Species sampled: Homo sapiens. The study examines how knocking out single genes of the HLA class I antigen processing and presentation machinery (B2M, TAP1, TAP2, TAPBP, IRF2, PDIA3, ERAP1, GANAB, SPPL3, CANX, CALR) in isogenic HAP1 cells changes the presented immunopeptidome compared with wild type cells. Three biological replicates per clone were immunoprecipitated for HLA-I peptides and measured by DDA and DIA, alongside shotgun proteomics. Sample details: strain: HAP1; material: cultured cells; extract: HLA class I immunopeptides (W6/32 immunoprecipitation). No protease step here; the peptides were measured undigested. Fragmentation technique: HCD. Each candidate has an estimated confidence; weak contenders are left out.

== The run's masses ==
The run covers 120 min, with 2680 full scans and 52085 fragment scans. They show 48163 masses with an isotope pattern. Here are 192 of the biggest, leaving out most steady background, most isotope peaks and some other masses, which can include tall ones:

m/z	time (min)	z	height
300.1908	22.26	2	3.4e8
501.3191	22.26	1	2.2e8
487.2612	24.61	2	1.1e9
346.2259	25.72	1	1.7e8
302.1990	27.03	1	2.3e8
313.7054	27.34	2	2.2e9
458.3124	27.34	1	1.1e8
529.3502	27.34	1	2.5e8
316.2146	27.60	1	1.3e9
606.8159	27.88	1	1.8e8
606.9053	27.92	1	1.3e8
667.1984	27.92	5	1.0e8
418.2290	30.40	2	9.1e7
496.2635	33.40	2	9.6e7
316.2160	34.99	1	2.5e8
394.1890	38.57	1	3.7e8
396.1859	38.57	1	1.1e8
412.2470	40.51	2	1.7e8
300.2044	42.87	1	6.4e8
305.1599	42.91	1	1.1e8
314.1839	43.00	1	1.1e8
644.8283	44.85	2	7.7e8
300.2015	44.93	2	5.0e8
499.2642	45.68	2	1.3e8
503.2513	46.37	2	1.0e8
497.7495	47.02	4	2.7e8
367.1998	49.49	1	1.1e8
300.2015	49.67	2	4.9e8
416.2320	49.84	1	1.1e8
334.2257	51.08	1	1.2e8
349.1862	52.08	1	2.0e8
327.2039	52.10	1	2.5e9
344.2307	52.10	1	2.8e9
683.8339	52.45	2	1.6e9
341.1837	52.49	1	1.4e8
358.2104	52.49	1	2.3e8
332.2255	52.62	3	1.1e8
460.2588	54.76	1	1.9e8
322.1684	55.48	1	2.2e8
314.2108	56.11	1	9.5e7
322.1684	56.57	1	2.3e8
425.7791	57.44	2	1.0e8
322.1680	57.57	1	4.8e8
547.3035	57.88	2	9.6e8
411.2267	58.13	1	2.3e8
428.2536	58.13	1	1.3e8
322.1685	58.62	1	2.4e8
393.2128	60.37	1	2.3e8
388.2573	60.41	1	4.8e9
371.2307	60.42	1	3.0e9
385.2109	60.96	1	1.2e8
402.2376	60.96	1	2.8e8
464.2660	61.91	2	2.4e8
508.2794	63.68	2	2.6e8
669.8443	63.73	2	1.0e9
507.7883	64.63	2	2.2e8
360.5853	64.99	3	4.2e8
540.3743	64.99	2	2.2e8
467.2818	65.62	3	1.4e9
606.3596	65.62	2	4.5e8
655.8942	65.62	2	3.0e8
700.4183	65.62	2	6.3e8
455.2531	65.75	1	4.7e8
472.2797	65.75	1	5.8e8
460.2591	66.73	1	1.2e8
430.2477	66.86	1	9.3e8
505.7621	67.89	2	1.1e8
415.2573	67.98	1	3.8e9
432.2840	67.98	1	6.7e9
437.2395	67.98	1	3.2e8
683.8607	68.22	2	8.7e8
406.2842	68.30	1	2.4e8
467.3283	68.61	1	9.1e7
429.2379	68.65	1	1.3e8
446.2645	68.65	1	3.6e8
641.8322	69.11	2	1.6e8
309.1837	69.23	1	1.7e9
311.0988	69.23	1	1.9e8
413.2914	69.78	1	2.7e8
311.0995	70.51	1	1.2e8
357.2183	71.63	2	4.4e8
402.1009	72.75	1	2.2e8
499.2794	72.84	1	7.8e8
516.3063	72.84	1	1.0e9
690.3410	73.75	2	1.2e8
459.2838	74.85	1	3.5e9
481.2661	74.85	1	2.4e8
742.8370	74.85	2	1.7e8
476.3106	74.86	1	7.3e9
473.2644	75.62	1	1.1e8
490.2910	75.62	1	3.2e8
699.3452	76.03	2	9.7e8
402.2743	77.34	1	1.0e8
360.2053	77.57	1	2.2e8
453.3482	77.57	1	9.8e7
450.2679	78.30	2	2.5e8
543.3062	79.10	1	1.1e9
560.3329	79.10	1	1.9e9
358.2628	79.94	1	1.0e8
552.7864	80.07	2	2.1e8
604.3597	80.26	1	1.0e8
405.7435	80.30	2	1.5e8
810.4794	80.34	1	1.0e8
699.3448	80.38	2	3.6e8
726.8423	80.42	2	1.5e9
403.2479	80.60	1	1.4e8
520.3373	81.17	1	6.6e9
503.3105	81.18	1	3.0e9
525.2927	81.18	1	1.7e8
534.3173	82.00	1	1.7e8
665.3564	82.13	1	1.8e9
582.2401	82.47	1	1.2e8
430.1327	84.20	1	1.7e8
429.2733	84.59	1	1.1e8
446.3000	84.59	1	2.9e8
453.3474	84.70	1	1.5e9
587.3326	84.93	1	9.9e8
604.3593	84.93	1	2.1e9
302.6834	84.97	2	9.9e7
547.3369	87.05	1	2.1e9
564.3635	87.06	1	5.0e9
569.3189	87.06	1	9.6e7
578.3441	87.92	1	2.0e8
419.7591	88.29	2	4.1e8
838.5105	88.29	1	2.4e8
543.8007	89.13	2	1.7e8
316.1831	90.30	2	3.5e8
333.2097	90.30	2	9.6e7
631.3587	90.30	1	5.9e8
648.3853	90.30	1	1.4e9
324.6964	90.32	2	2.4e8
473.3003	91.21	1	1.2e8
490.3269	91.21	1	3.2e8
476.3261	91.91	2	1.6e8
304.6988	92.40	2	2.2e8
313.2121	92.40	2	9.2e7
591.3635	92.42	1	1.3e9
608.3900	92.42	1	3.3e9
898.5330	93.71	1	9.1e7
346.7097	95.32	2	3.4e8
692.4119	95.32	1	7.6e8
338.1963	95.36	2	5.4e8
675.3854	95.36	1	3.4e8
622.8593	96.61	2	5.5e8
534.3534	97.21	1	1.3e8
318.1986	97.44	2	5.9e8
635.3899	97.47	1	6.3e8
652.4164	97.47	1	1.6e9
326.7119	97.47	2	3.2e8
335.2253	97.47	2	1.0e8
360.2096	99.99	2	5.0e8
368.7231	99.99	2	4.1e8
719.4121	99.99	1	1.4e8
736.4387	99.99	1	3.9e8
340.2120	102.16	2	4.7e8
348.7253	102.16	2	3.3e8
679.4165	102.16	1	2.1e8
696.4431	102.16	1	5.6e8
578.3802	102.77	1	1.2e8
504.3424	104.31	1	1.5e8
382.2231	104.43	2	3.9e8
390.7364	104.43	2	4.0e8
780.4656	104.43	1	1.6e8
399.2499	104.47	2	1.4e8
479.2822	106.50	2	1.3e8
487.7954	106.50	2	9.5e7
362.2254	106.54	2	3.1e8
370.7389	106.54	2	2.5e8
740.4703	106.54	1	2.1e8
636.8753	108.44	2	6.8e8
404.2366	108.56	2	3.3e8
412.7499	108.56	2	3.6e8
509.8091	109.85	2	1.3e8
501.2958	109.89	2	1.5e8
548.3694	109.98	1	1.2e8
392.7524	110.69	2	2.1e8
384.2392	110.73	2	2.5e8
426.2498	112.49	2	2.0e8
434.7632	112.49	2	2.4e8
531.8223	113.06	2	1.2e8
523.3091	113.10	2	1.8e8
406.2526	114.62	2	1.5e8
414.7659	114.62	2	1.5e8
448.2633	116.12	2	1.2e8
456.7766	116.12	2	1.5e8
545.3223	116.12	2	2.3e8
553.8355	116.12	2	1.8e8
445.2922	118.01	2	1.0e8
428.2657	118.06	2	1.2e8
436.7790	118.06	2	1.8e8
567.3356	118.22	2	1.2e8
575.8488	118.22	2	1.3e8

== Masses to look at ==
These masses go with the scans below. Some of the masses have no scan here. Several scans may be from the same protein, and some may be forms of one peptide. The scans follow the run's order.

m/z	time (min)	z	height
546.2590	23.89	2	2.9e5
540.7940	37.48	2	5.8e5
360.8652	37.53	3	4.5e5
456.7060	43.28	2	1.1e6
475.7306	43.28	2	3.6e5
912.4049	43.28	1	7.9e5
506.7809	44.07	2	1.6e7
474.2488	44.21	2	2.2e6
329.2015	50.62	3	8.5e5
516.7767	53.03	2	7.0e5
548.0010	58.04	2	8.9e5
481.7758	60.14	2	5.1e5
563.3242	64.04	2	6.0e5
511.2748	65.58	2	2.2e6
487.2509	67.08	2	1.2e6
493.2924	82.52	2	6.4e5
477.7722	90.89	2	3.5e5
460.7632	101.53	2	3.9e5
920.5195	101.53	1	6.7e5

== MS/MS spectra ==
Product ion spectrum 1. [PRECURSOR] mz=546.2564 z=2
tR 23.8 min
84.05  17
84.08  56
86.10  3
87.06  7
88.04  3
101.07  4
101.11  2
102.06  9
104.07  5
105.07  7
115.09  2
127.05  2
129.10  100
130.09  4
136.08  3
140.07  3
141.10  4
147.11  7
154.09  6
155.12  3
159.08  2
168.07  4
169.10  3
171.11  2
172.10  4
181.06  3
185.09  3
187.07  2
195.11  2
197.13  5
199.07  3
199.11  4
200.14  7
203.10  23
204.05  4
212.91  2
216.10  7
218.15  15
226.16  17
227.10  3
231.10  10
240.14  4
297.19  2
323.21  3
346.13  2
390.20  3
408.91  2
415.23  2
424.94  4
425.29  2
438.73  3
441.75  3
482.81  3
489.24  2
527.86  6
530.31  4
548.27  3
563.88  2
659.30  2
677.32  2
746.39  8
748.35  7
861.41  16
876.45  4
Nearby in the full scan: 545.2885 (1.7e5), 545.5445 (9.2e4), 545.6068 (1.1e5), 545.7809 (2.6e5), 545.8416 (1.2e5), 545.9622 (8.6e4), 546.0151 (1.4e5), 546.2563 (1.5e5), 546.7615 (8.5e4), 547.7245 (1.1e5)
Peak assignments:
- immonium E-H2O, 84.05
- immonium L/I, 86.10
- immonium N, 87.06
- immonium D, 88.04
- immonium Q, 101.07
- immonium E, 102.06
- a2, 203.10
- b2, 231.10
- b3, 346.13
- y4, 530.31
- y6, 746.39
- y7, 861.41
Best hit: TEDSENQRL
Confidence: moderate, 80%
Other possibilities: none
From: Transcription factor E2F3 (E2F3, O00716), if the peptide is right

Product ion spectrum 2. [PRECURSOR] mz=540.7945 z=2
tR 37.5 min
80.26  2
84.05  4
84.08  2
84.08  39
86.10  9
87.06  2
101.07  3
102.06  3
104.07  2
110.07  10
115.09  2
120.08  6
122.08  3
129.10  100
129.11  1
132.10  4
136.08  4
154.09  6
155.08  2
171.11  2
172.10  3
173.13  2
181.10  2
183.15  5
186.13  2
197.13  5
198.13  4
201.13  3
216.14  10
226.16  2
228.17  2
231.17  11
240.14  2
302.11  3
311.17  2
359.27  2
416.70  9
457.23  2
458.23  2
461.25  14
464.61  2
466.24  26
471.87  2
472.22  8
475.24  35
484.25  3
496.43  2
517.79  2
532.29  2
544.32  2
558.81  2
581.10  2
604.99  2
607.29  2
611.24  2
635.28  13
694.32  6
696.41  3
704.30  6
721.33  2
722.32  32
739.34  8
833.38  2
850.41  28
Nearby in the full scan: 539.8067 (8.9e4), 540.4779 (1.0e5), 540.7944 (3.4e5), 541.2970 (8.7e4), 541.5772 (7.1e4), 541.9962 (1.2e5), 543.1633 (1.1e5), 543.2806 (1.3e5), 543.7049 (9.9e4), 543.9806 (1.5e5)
Peak assignments:
- immonium E-H2O, 84.05
- immonium K-NH3, 84.08
- immonium L/I, 86.10
- immonium E, 102.06
- y1, 132.10
- immonium Y, 136.08
- y2, 231.17
- y3, 359.27
- b7-H2O++, 416.70
- b8-H2O++, 466.24
- b4, 472.22
- b8++, 475.24
- a5, 607.29
- b5, 635.28
- a6, 694.32
- b6-H2O, 704.30
- b6, 722.32
- b7-NH3, 833.38
- b7, 850.41
Best hit: REGEYSKVL
Confidence: very high, 99%
Other possibilities: none
From: Large ribosomal subunit protein uL14m (MRPL14, Q6P1L8)

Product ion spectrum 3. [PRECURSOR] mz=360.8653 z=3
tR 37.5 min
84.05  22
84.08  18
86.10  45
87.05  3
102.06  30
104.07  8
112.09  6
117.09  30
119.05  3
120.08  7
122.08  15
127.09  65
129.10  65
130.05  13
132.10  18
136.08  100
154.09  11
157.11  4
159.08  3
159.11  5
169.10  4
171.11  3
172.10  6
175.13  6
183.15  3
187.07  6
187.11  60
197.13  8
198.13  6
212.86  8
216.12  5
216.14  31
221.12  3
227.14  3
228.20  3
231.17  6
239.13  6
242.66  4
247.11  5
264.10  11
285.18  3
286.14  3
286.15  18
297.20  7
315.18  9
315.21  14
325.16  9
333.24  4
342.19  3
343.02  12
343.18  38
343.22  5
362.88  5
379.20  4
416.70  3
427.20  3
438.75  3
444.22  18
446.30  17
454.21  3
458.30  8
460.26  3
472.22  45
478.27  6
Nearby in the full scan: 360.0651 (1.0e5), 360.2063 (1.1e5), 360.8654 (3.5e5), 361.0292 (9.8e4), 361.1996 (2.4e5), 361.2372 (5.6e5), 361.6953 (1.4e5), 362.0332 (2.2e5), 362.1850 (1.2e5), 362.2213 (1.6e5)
Same neutral mass as scan 2, at another charge and at about the same time. Shared peaks include scan 2's b4, y1 and y2.
Peak assignments:
- immonium E-H2O, 84.05
- immonium K-NH3, 84.08
- immonium L/I, 86.10
- immonium E, 102.06
- immonium R-NH3, 112.09
- y1, 132.10
- immonium Y, 136.08
- y2, 231.17
- b2, 286.15
- internal SKV-H2O, 297.20
- a3, 315.18
- internal SKV, 315.21
- b3-H2O, 325.16
- b3, 343.18
- internal YSK, 379.20
- b7-H2O++, 416.70
- a4, 444.22
- y4, 446.30
- b4-H2O, 454.21
- b4, 472.22
- internal YSKV, 478.27
Best hit: REGEYSKVL
Confidence: very high, 99%
Other possibilities: none
From: Large ribosomal subunit protein uL14m (MRPL14, Q6P1L8)

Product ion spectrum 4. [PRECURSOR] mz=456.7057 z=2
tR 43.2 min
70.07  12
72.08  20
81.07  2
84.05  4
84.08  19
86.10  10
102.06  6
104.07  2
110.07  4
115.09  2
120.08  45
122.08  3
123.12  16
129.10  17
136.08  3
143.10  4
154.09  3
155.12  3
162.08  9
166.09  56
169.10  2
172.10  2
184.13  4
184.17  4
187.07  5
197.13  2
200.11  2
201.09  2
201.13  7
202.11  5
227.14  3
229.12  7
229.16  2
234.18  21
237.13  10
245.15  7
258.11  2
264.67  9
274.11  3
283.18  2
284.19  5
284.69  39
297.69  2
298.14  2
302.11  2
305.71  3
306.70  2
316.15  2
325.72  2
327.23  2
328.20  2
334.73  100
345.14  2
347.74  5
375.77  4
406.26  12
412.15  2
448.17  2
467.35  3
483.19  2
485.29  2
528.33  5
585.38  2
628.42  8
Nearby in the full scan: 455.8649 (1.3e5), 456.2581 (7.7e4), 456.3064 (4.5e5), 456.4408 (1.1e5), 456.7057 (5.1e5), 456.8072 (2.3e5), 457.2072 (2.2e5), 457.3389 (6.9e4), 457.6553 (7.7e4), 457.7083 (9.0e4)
Peak assignments:
- immonium V, 72.08
- immonium E-H2O, 84.05
- immonium E, 102.06
- immonium F, 120.08
- y1, 166.09
- a2, 201.13
- b2, 229.12
- y2, 237.13
- internal GEA, 258.11
- internal SGE, 274.11
- b3-H2O, 298.14
- b3, 316.15
- internal SGEA, 345.14
- parent-NH3++, 448.17
Best hit: VESSSGEAF
Confidence: very high, 98%
Other possibilities: none
From: Alpha-2-HS-glycoprotein (AHSG, P12763, Bos taurus), a common contaminant

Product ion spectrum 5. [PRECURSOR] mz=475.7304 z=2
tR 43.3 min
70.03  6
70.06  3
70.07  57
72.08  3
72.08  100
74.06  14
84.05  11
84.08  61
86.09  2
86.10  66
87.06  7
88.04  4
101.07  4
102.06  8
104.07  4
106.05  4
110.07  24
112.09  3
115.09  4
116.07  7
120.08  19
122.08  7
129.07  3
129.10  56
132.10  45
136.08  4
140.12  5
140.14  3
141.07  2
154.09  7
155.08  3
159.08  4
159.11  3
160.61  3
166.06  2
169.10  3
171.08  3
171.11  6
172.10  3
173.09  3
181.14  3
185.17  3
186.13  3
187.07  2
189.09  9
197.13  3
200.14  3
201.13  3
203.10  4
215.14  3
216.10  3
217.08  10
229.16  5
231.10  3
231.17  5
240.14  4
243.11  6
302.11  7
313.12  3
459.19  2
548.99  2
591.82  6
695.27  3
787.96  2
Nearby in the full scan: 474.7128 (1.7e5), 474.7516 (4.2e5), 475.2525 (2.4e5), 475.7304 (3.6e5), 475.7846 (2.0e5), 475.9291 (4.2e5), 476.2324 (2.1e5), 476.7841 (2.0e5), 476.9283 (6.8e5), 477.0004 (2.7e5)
Peak assignments:
- immonium V, 72.08
- immonium E-H2O, 84.05
- immonium L/I, 86.10
- immonium N, 87.06
- immonium Q, 101.07
- immonium E, 102.06
- y1, 132.10
- a2, 189.09
- b2, 217.08
- y2, 231.17
- b3-H2O, 313.12
- b4, 459.19
Best hit: SENQSSSVL
Confidence: very high, 98%
Other possibilities: none
From: Very large A-kinase anchor protein (CRYBG3, Q68DQ2)

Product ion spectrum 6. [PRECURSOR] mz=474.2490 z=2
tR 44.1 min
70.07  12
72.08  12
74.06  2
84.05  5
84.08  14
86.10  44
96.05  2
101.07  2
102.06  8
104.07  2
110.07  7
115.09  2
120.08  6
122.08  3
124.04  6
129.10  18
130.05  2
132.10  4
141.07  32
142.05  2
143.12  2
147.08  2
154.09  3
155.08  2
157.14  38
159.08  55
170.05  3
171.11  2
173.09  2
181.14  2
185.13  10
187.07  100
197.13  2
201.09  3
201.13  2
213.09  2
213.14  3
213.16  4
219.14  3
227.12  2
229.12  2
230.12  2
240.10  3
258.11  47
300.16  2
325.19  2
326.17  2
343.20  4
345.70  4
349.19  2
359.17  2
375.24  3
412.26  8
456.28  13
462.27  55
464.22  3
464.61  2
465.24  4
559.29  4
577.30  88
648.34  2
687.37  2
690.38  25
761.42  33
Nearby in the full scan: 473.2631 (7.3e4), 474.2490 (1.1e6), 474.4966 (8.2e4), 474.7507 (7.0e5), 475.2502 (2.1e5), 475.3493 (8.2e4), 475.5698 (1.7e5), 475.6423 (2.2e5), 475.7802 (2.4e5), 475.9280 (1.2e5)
Peak assignments:
- immonium E-H2O, 84.05
- immonium L/I, 86.10
- immonium E, 102.06
- y1, 132.10
- internal AI-CO, 157.14
- a2, 159.08
- internal EA-CO, 173.09
- internal AI, 185.13
- b2, 187.07
- internal EA, 201.09
- y2-H2O, 201.13
- y2, 219.14
- internal ID, 229.12
- a3, 230.12
- b3-H2O, 240.10
- b3, 258.11
- internal AID, 300.16
- y6++, 345.70
- internal DSR, 359.17
- y3, 375.24
- y4, 462.27
- parent-H2O++, 465.24
- y5-H2O, 559.29
- y5, 577.30
- y6, 690.38
- y7, 761.42
Best hit: GEAIDSRSL
Confidence: very high, 99%
Other possibilities: none
From: Ras GTPase-activating-like protein IQGAP2 (IQGAP2, Q13576)

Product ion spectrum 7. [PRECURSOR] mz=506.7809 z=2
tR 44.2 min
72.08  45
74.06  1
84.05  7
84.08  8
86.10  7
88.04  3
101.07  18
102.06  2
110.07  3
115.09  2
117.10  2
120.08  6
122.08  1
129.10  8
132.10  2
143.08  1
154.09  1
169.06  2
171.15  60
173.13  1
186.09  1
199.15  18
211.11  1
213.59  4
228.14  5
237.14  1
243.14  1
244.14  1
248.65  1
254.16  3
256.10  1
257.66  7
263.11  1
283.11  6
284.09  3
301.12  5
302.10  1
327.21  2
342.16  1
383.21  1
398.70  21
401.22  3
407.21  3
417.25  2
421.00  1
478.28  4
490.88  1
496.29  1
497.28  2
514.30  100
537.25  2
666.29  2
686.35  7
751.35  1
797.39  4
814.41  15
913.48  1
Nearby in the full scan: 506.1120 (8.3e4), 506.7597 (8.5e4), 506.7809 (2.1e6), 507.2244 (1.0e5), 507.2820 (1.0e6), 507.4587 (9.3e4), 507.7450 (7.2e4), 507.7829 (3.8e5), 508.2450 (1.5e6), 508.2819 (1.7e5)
Peak assignments:
- immonium V, 72.08
- immonium E-H2O, 84.05
- immonium L/I, 86.10
- immonium D, 88.04
- immonium Q, 101.07
- immonium E, 102.06
- y1, 132.10
- a2, 171.15
- internal QG, 186.09
- b2, 199.15
- internal VQ, 228.14
- y2-H2O, 243.14
- y4-H2O++, 248.65
- internal PR, 254.16
- y4++, 257.66
- internal QGD, 301.12
- b3, 327.21
- internal PRE, 383.21
- y7-H2O++, 398.70
- y3, 417.25
- y4-H2O, 496.29
- y4-NH3, 497.28
- y4, 514.30
- y6, 686.35
- y7-NH3, 797.39
- y7, 814.41
- y8, 913.48
Best hit: VVQGDPREL
Confidence: very high, 99%
Other possibilities: none
From: Sortilin-related receptor (SORL1, Q92673)

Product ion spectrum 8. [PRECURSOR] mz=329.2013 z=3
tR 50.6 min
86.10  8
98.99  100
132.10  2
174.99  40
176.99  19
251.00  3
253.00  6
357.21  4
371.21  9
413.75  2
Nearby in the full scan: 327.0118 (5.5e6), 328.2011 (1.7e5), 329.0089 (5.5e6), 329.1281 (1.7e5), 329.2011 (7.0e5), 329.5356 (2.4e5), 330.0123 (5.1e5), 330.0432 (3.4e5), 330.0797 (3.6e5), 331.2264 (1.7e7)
Peak assignments: none
Best hit: no reliable match

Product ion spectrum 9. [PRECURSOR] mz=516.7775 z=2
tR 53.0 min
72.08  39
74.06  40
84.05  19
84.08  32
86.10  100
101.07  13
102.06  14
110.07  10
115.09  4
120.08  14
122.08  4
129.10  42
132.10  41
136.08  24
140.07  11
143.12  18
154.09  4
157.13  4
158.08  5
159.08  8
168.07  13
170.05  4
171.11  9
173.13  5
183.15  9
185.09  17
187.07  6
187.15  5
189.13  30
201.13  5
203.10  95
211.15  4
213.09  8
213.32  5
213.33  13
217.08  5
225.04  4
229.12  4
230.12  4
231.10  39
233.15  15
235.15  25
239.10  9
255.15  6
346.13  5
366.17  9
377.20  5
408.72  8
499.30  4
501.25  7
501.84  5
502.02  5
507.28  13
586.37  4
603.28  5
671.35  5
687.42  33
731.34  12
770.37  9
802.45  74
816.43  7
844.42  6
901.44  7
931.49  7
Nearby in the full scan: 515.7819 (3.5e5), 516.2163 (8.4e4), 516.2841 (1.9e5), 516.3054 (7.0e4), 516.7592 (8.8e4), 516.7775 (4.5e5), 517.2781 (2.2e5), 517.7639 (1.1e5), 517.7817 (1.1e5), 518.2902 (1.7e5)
Peak assignments:
- a1, 74.06
- immonium E-H2O, 84.05
- immonium L/I, 86.10
- immonium Q, 101.07
- immonium E, 102.06
- y1, 132.10
- y2-H2O, 171.11
- y2, 189.13
- a2, 203.10
- b2-H2O, 213.09
- internal DT, 217.08
- b2, 231.10
- b3, 346.13
- b6++, 366.17
- internal TRQL, 499.30
- internal DTRQ, 501.25
- y5, 586.37
- b5, 603.28
- y6, 687.42
- b6, 731.34
- y7, 802.45
- a7, 816.43
- b7, 844.42
- b8, 901.44
- y8, 931.49
Best hit: TEDTRQLGL
Confidence: very high, 99%
Other possibilities: none
From: U6 snRNA-associated Sm-like protein LSm7 (LSM7, Q9UK45)

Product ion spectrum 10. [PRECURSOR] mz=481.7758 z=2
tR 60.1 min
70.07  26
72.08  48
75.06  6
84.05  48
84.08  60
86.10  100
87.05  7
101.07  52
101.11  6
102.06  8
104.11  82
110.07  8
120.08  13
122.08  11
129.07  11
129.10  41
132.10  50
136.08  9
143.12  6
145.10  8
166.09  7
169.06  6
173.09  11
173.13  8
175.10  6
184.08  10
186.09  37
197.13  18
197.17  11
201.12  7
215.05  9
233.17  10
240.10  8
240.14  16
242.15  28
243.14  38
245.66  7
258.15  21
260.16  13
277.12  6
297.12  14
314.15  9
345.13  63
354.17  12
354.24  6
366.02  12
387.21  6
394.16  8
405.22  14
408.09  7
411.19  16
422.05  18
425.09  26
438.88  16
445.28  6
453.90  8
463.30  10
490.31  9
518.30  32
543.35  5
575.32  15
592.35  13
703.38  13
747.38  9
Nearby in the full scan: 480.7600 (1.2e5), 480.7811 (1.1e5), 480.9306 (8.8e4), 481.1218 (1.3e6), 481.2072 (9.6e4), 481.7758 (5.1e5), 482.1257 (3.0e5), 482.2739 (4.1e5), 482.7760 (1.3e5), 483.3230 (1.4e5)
Peak assignments:
- immonium E-H2O, 84.05
- immonium K-NH3, 84.08
- immonium L/I, 86.10
- immonium Q, 101.07
- a1, 101.11
- immonium E, 102.06
- immonium F, 120.08
- y1, 132.10
- b2-H2O, 240.14
- y2-H2O, 242.15
- y2-NH3, 243.14
- b2, 258.15
- y2, 260.16
- internal GQQ, 314.15
- b3-H2O, 387.21
- b3, 405.22
- a4, 490.31
- b4, 518.30
- b5, 575.32
- b6, 703.38
Best hit: KEFIGQQL
Confidence: very high, 99%
Other possibilities: none
From: Condensin complex subunit 3 (NCAPG, Q9BPX3)

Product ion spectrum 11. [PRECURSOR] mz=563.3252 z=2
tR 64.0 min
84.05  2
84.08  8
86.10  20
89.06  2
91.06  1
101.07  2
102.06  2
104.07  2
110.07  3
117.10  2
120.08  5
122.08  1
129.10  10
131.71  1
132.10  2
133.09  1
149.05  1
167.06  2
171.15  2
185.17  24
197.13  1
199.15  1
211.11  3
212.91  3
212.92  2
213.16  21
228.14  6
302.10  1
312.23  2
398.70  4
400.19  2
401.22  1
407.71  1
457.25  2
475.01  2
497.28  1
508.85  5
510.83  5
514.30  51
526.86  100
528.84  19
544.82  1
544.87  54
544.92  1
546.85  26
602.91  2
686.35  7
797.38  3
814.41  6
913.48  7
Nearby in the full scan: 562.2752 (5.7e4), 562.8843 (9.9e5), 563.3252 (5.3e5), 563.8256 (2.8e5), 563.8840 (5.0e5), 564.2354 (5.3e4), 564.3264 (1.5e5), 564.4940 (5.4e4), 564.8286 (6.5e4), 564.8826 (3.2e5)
Compared with scan 7, this peptide measures about 113.09 Da heavier. Shared peaks include scan 7's y1, y4, y6, y7 and y8. Shifted by that mass: scan 7's b2 to 312.23 (b3 here).
Peak assignments:
- immonium E-H2O, 84.05
- immonium L/I, 86.10
- immonium Q, 101.07
- immonium E, 102.06
- y1, 132.10
- a2, 185.17
- b2, 213.16
- b3, 312.23
- y7-H2O++, 398.70
- internal VQGD, 400.19
- y7++, 407.71
- y8++, 457.25
- y4-NH3, 497.28
- y4, 514.30
- y6, 686.35
- y7-NH3, 797.38
- y7, 814.41
- y8, 913.48
Best hit: LVVQGDPREL
Confidence: very high, 99%
Other possibilities: none
From: Sortilin-related receptor (SORL1, Q92673)

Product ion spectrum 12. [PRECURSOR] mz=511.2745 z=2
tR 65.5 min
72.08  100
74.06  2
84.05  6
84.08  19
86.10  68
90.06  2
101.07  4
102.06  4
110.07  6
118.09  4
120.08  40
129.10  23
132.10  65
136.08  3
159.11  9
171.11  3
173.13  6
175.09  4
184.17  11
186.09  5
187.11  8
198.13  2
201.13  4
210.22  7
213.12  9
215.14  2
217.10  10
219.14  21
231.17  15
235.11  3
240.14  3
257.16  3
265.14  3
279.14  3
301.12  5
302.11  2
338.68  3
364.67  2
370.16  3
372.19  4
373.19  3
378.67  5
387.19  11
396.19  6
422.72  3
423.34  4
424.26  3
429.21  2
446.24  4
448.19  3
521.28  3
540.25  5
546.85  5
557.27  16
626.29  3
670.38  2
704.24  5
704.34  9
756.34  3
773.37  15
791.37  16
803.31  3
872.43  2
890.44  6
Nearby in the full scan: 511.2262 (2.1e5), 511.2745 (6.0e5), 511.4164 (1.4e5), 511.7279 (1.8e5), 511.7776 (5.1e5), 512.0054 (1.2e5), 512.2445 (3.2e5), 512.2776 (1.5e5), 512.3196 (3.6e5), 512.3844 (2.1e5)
Peak assignments:
- immonium V, 72.08
- immonium Q-NH3, 84.05
- immonium K-NH3, 84.08
- immonium L/I, 86.10
- immonium Q, 101.07
- immonium F, 120.08
- y1, 132.10
- internal SV-CO, 159.11
- internal GQ, 186.09
- internal SV, 187.11
- internal FS-H2O, 217.10
- y2, 231.17
- internal FS, 235.11
- b2-NH3, 240.14
- b2, 257.16
- b5++, 279.14
- internal QDG, 301.12
- b3, 372.19
- b7-H2O++, 387.19
- b7++, 396.19
- b4, 429.21
- internal DGQF, 448.19
- b5-NH3, 540.25
- b5, 557.27
- b6, 704.34
- b7-H2O, 773.37
- b7, 791.37
- b8-H2O, 872.43
- b8, 890.44
Best hit: KQDGQFSVL
Confidence: very high, 99%
Other possibilities: none
From: Alpha-2-HS-glycoprotein (AHSG, P12763, Bos taurus), a common contaminant

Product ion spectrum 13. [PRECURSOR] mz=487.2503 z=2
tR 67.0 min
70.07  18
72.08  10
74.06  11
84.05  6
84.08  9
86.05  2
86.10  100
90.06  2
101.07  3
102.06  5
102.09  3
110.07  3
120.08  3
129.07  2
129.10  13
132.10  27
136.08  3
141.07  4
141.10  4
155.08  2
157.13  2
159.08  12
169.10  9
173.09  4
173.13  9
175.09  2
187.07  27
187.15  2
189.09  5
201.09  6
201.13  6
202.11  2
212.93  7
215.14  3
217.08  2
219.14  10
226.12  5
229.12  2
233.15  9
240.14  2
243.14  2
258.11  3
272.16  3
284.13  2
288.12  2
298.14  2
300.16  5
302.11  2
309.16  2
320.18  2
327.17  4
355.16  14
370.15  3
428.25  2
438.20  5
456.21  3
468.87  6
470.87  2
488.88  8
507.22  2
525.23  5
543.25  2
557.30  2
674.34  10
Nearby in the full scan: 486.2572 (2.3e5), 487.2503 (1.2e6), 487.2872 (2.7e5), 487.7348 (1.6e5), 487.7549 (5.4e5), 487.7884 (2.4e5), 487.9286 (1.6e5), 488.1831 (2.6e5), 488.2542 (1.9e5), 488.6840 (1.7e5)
Peak assignments:
- immonium P, 70.07
- immonium T, 74.06
- immonium E-H2O, 84.05
- immonium L/I, 86.10
- internal AG-CO, 101.07
- immonium E, 102.06
- internal AG, 129.07
- y1, 132.10
- internal PA-CO, 141.10
- a2, 159.08
- internal PA, 169.10
- b2, 187.07
- internal TS, 189.09
- y2-H2O, 201.13
- internal EI-CO, 215.14
- y2, 219.14
- internal PAG, 226.12
- internal EI, 243.14
- internal AGE, 258.11
- a3, 272.16
- internal GET, 288.12
- b3, 300.16
- y3, 320.18
- internal PAGE, 355.16
- internal PAGET, 456.21
- internal PAGETS, 543.25
- y7, 674.34
Best hit: GEIPAGETSL
Confidence: very high, 99%
Other possibilities: none
From: Oncostatin-M-specific receptor subunit beta (OSMR, Q99650)

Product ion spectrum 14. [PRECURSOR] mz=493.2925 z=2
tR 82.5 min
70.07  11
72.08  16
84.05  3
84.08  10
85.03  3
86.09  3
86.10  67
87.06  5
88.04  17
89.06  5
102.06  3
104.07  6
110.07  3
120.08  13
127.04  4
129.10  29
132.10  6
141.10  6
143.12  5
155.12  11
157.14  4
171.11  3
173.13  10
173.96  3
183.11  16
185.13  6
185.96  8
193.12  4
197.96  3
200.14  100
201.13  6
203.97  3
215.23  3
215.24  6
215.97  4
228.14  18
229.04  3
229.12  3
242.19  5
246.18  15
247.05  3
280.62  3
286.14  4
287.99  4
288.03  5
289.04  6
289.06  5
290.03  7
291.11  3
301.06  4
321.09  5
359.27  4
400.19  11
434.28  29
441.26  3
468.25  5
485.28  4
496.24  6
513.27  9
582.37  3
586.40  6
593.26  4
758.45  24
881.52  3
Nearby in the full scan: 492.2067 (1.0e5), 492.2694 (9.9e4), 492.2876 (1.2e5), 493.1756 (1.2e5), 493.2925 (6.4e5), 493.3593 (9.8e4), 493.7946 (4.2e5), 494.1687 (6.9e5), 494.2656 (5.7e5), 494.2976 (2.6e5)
Peak assignments:
- immonium V, 72.08
- immonium K-NH3, 84.08
- immonium L/I, 86.10
- a1, 87.06
- immonium D, 88.04
- internal IG-CO, 143.12
- internal IG, 171.11
- a2, 200.14
- internal DL-CO, 201.13
- b2, 228.14
- internal DL, 229.12
- internal IK, 242.19
- y2, 246.18
- internal IGD, 286.14
- y3, 359.27
- b4, 400.19
- a5, 485.28
- b5-NH3, 496.24
- b5, 513.27
- y5, 586.40
- y7, 758.45
Best hit: NIGDLNIKV
Confidence: very high, 99%
Other possibilities: none
From: AP-3 complex subunit sigma-2 (AP3S2, P59780)

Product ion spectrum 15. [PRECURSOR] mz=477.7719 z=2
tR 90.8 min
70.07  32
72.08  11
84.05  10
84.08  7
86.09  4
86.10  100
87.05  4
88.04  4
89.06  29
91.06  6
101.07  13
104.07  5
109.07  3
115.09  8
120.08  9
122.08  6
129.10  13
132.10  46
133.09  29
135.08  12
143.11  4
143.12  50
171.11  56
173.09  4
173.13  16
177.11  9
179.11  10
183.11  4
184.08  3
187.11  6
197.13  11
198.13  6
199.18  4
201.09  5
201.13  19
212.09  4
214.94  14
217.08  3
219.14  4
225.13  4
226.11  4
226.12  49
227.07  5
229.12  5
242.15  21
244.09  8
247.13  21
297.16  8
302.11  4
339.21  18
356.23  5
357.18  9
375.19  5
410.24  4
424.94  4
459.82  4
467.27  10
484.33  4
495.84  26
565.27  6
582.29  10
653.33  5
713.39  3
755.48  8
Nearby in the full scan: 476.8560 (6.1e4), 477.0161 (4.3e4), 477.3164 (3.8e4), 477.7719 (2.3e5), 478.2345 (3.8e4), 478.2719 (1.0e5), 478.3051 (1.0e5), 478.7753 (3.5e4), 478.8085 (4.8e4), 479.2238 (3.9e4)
Peak assignments:
- immonium P, 70.07
- immonium Q-NH3, 84.05
- immonium L/I, 86.10
- immonium D, 88.04
- immonium Q, 101.07
- y1, 132.10
- a2, 143.12
- b2, 171.11
- internal PQ-CO, 198.13
- internal PQ, 226.12
- y2-H2O, 229.12
- b3, 242.15
- internal QD, 244.09
- y2, 247.13
- internal APQ, 297.16
- b4, 339.21
- y3-H2O, 357.18
- y3, 375.19
- internal IAPQ, 410.24
- b5, 467.27
- internal PQIQD, 582.29
- y6, 713.39
Best hit: GIAPQIQDL
Confidence: moderate, 80%
Other possibilities: GLAPQIQDL, very low, 20%
The I/L forms fit the peaks equally well.
From: Ras GTPase-activating-like protein IQGAP2 (IQGAP2, Q13576) (or a close relative)

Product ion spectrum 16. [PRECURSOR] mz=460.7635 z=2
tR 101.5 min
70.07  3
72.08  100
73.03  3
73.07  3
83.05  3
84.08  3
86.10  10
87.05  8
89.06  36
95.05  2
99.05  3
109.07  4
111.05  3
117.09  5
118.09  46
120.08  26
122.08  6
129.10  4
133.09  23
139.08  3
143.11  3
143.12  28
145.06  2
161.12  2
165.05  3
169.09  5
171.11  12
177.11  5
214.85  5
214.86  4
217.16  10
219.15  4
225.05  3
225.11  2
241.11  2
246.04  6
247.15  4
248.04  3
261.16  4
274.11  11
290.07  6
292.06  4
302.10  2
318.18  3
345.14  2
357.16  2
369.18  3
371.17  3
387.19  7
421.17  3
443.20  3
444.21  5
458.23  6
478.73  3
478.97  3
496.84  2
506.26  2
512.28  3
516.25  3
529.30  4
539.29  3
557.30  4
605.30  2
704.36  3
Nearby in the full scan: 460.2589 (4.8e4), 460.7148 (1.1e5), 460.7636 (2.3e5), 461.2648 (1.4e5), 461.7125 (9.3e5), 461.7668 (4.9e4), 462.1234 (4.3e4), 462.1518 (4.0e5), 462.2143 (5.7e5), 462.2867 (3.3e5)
Peak assignments:
- immonium V, 72.08
- immonium L/I, 86.10
- y1, 118.09
- immonium F, 120.08
- a2, 143.12
- internal SG, 145.06
- b2, 171.11
- y2, 217.16
- internal FV-CO, 219.15
- internal FV, 247.15
- internal IF, 261.16
- internal SGE, 274.11
- internal SGEI, 387.19
- b5, 444.21
- a6, 529.30
- b6-H2O, 539.29
- b6, 557.30
- b7, 704.36
Best hit: AVSGEIFVV
Confidence: very high, 98%
Other possibilities: none
From: DNA topoisomerase 2-beta (TOP2B, Q02880)

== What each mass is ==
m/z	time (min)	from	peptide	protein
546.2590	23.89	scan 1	TEDSENQRL (uncertain)	E2F3, if the peptide is right
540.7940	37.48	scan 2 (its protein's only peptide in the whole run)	REGEYSKVL	MRPL14 (rests on one peptide)
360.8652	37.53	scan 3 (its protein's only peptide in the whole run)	REGEYSKVL	MRPL14 (rests on one peptide)
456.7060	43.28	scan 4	VESSSGEAF	AHSG of Bos taurus, a contaminant
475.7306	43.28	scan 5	SENQSSSVL	CRYBG3
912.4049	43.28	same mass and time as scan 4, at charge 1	VESSSGEAF	AHSG of Bos taurus, a contaminant
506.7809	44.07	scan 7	VVQGDPREL	SORL1
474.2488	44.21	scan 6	GEAIDSRSL	IQGAP2
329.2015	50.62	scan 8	unknown	-
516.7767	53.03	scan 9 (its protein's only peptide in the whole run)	TEDTRQLGL	LSM7 (rests on one peptide)
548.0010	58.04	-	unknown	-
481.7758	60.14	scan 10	KEFIGQQL	NCAPG
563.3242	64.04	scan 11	LVVQGDPREL	SORL1
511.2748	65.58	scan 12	KQDGQFSVL	AHSG of Bos taurus, a contaminant
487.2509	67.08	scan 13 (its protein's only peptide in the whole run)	GEIPAGETSL	OSMR (rests on one peptide)
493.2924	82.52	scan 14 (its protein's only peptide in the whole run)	NIGDLNIKV	AP3S2 (rests on one peptide)
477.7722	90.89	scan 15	GIAPQIQDL (I or L uncertain)	IQGAP2 (or a close relative)
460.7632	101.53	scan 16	AVSGEIFVV	TOP2B
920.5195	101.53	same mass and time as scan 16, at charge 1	AVSGEIFVV	TOP2B

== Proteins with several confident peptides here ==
- Scans 4 and 12: 2 peptides of Alpha-2-HS-glycoprotein (AHSG, P12763, Bos taurus), a common contaminant. These scans cover residues 120-128 and 321-329 of its 359 residues.
- Scans 6 and 15: 2 peptides of Ras GTPase-activating-like protein IQGAP2 (IQGAP2, Q13576). These scans cover residues 160-168 and 1291-1299 of its 1575 residues. 1 of the peptides could also come from a close relative.
- Scans 7 and 11: 2 peptides of Sortilin-related receptor (SORL1, Q92673). These scans cover residues 49-58 of its 2214 residues.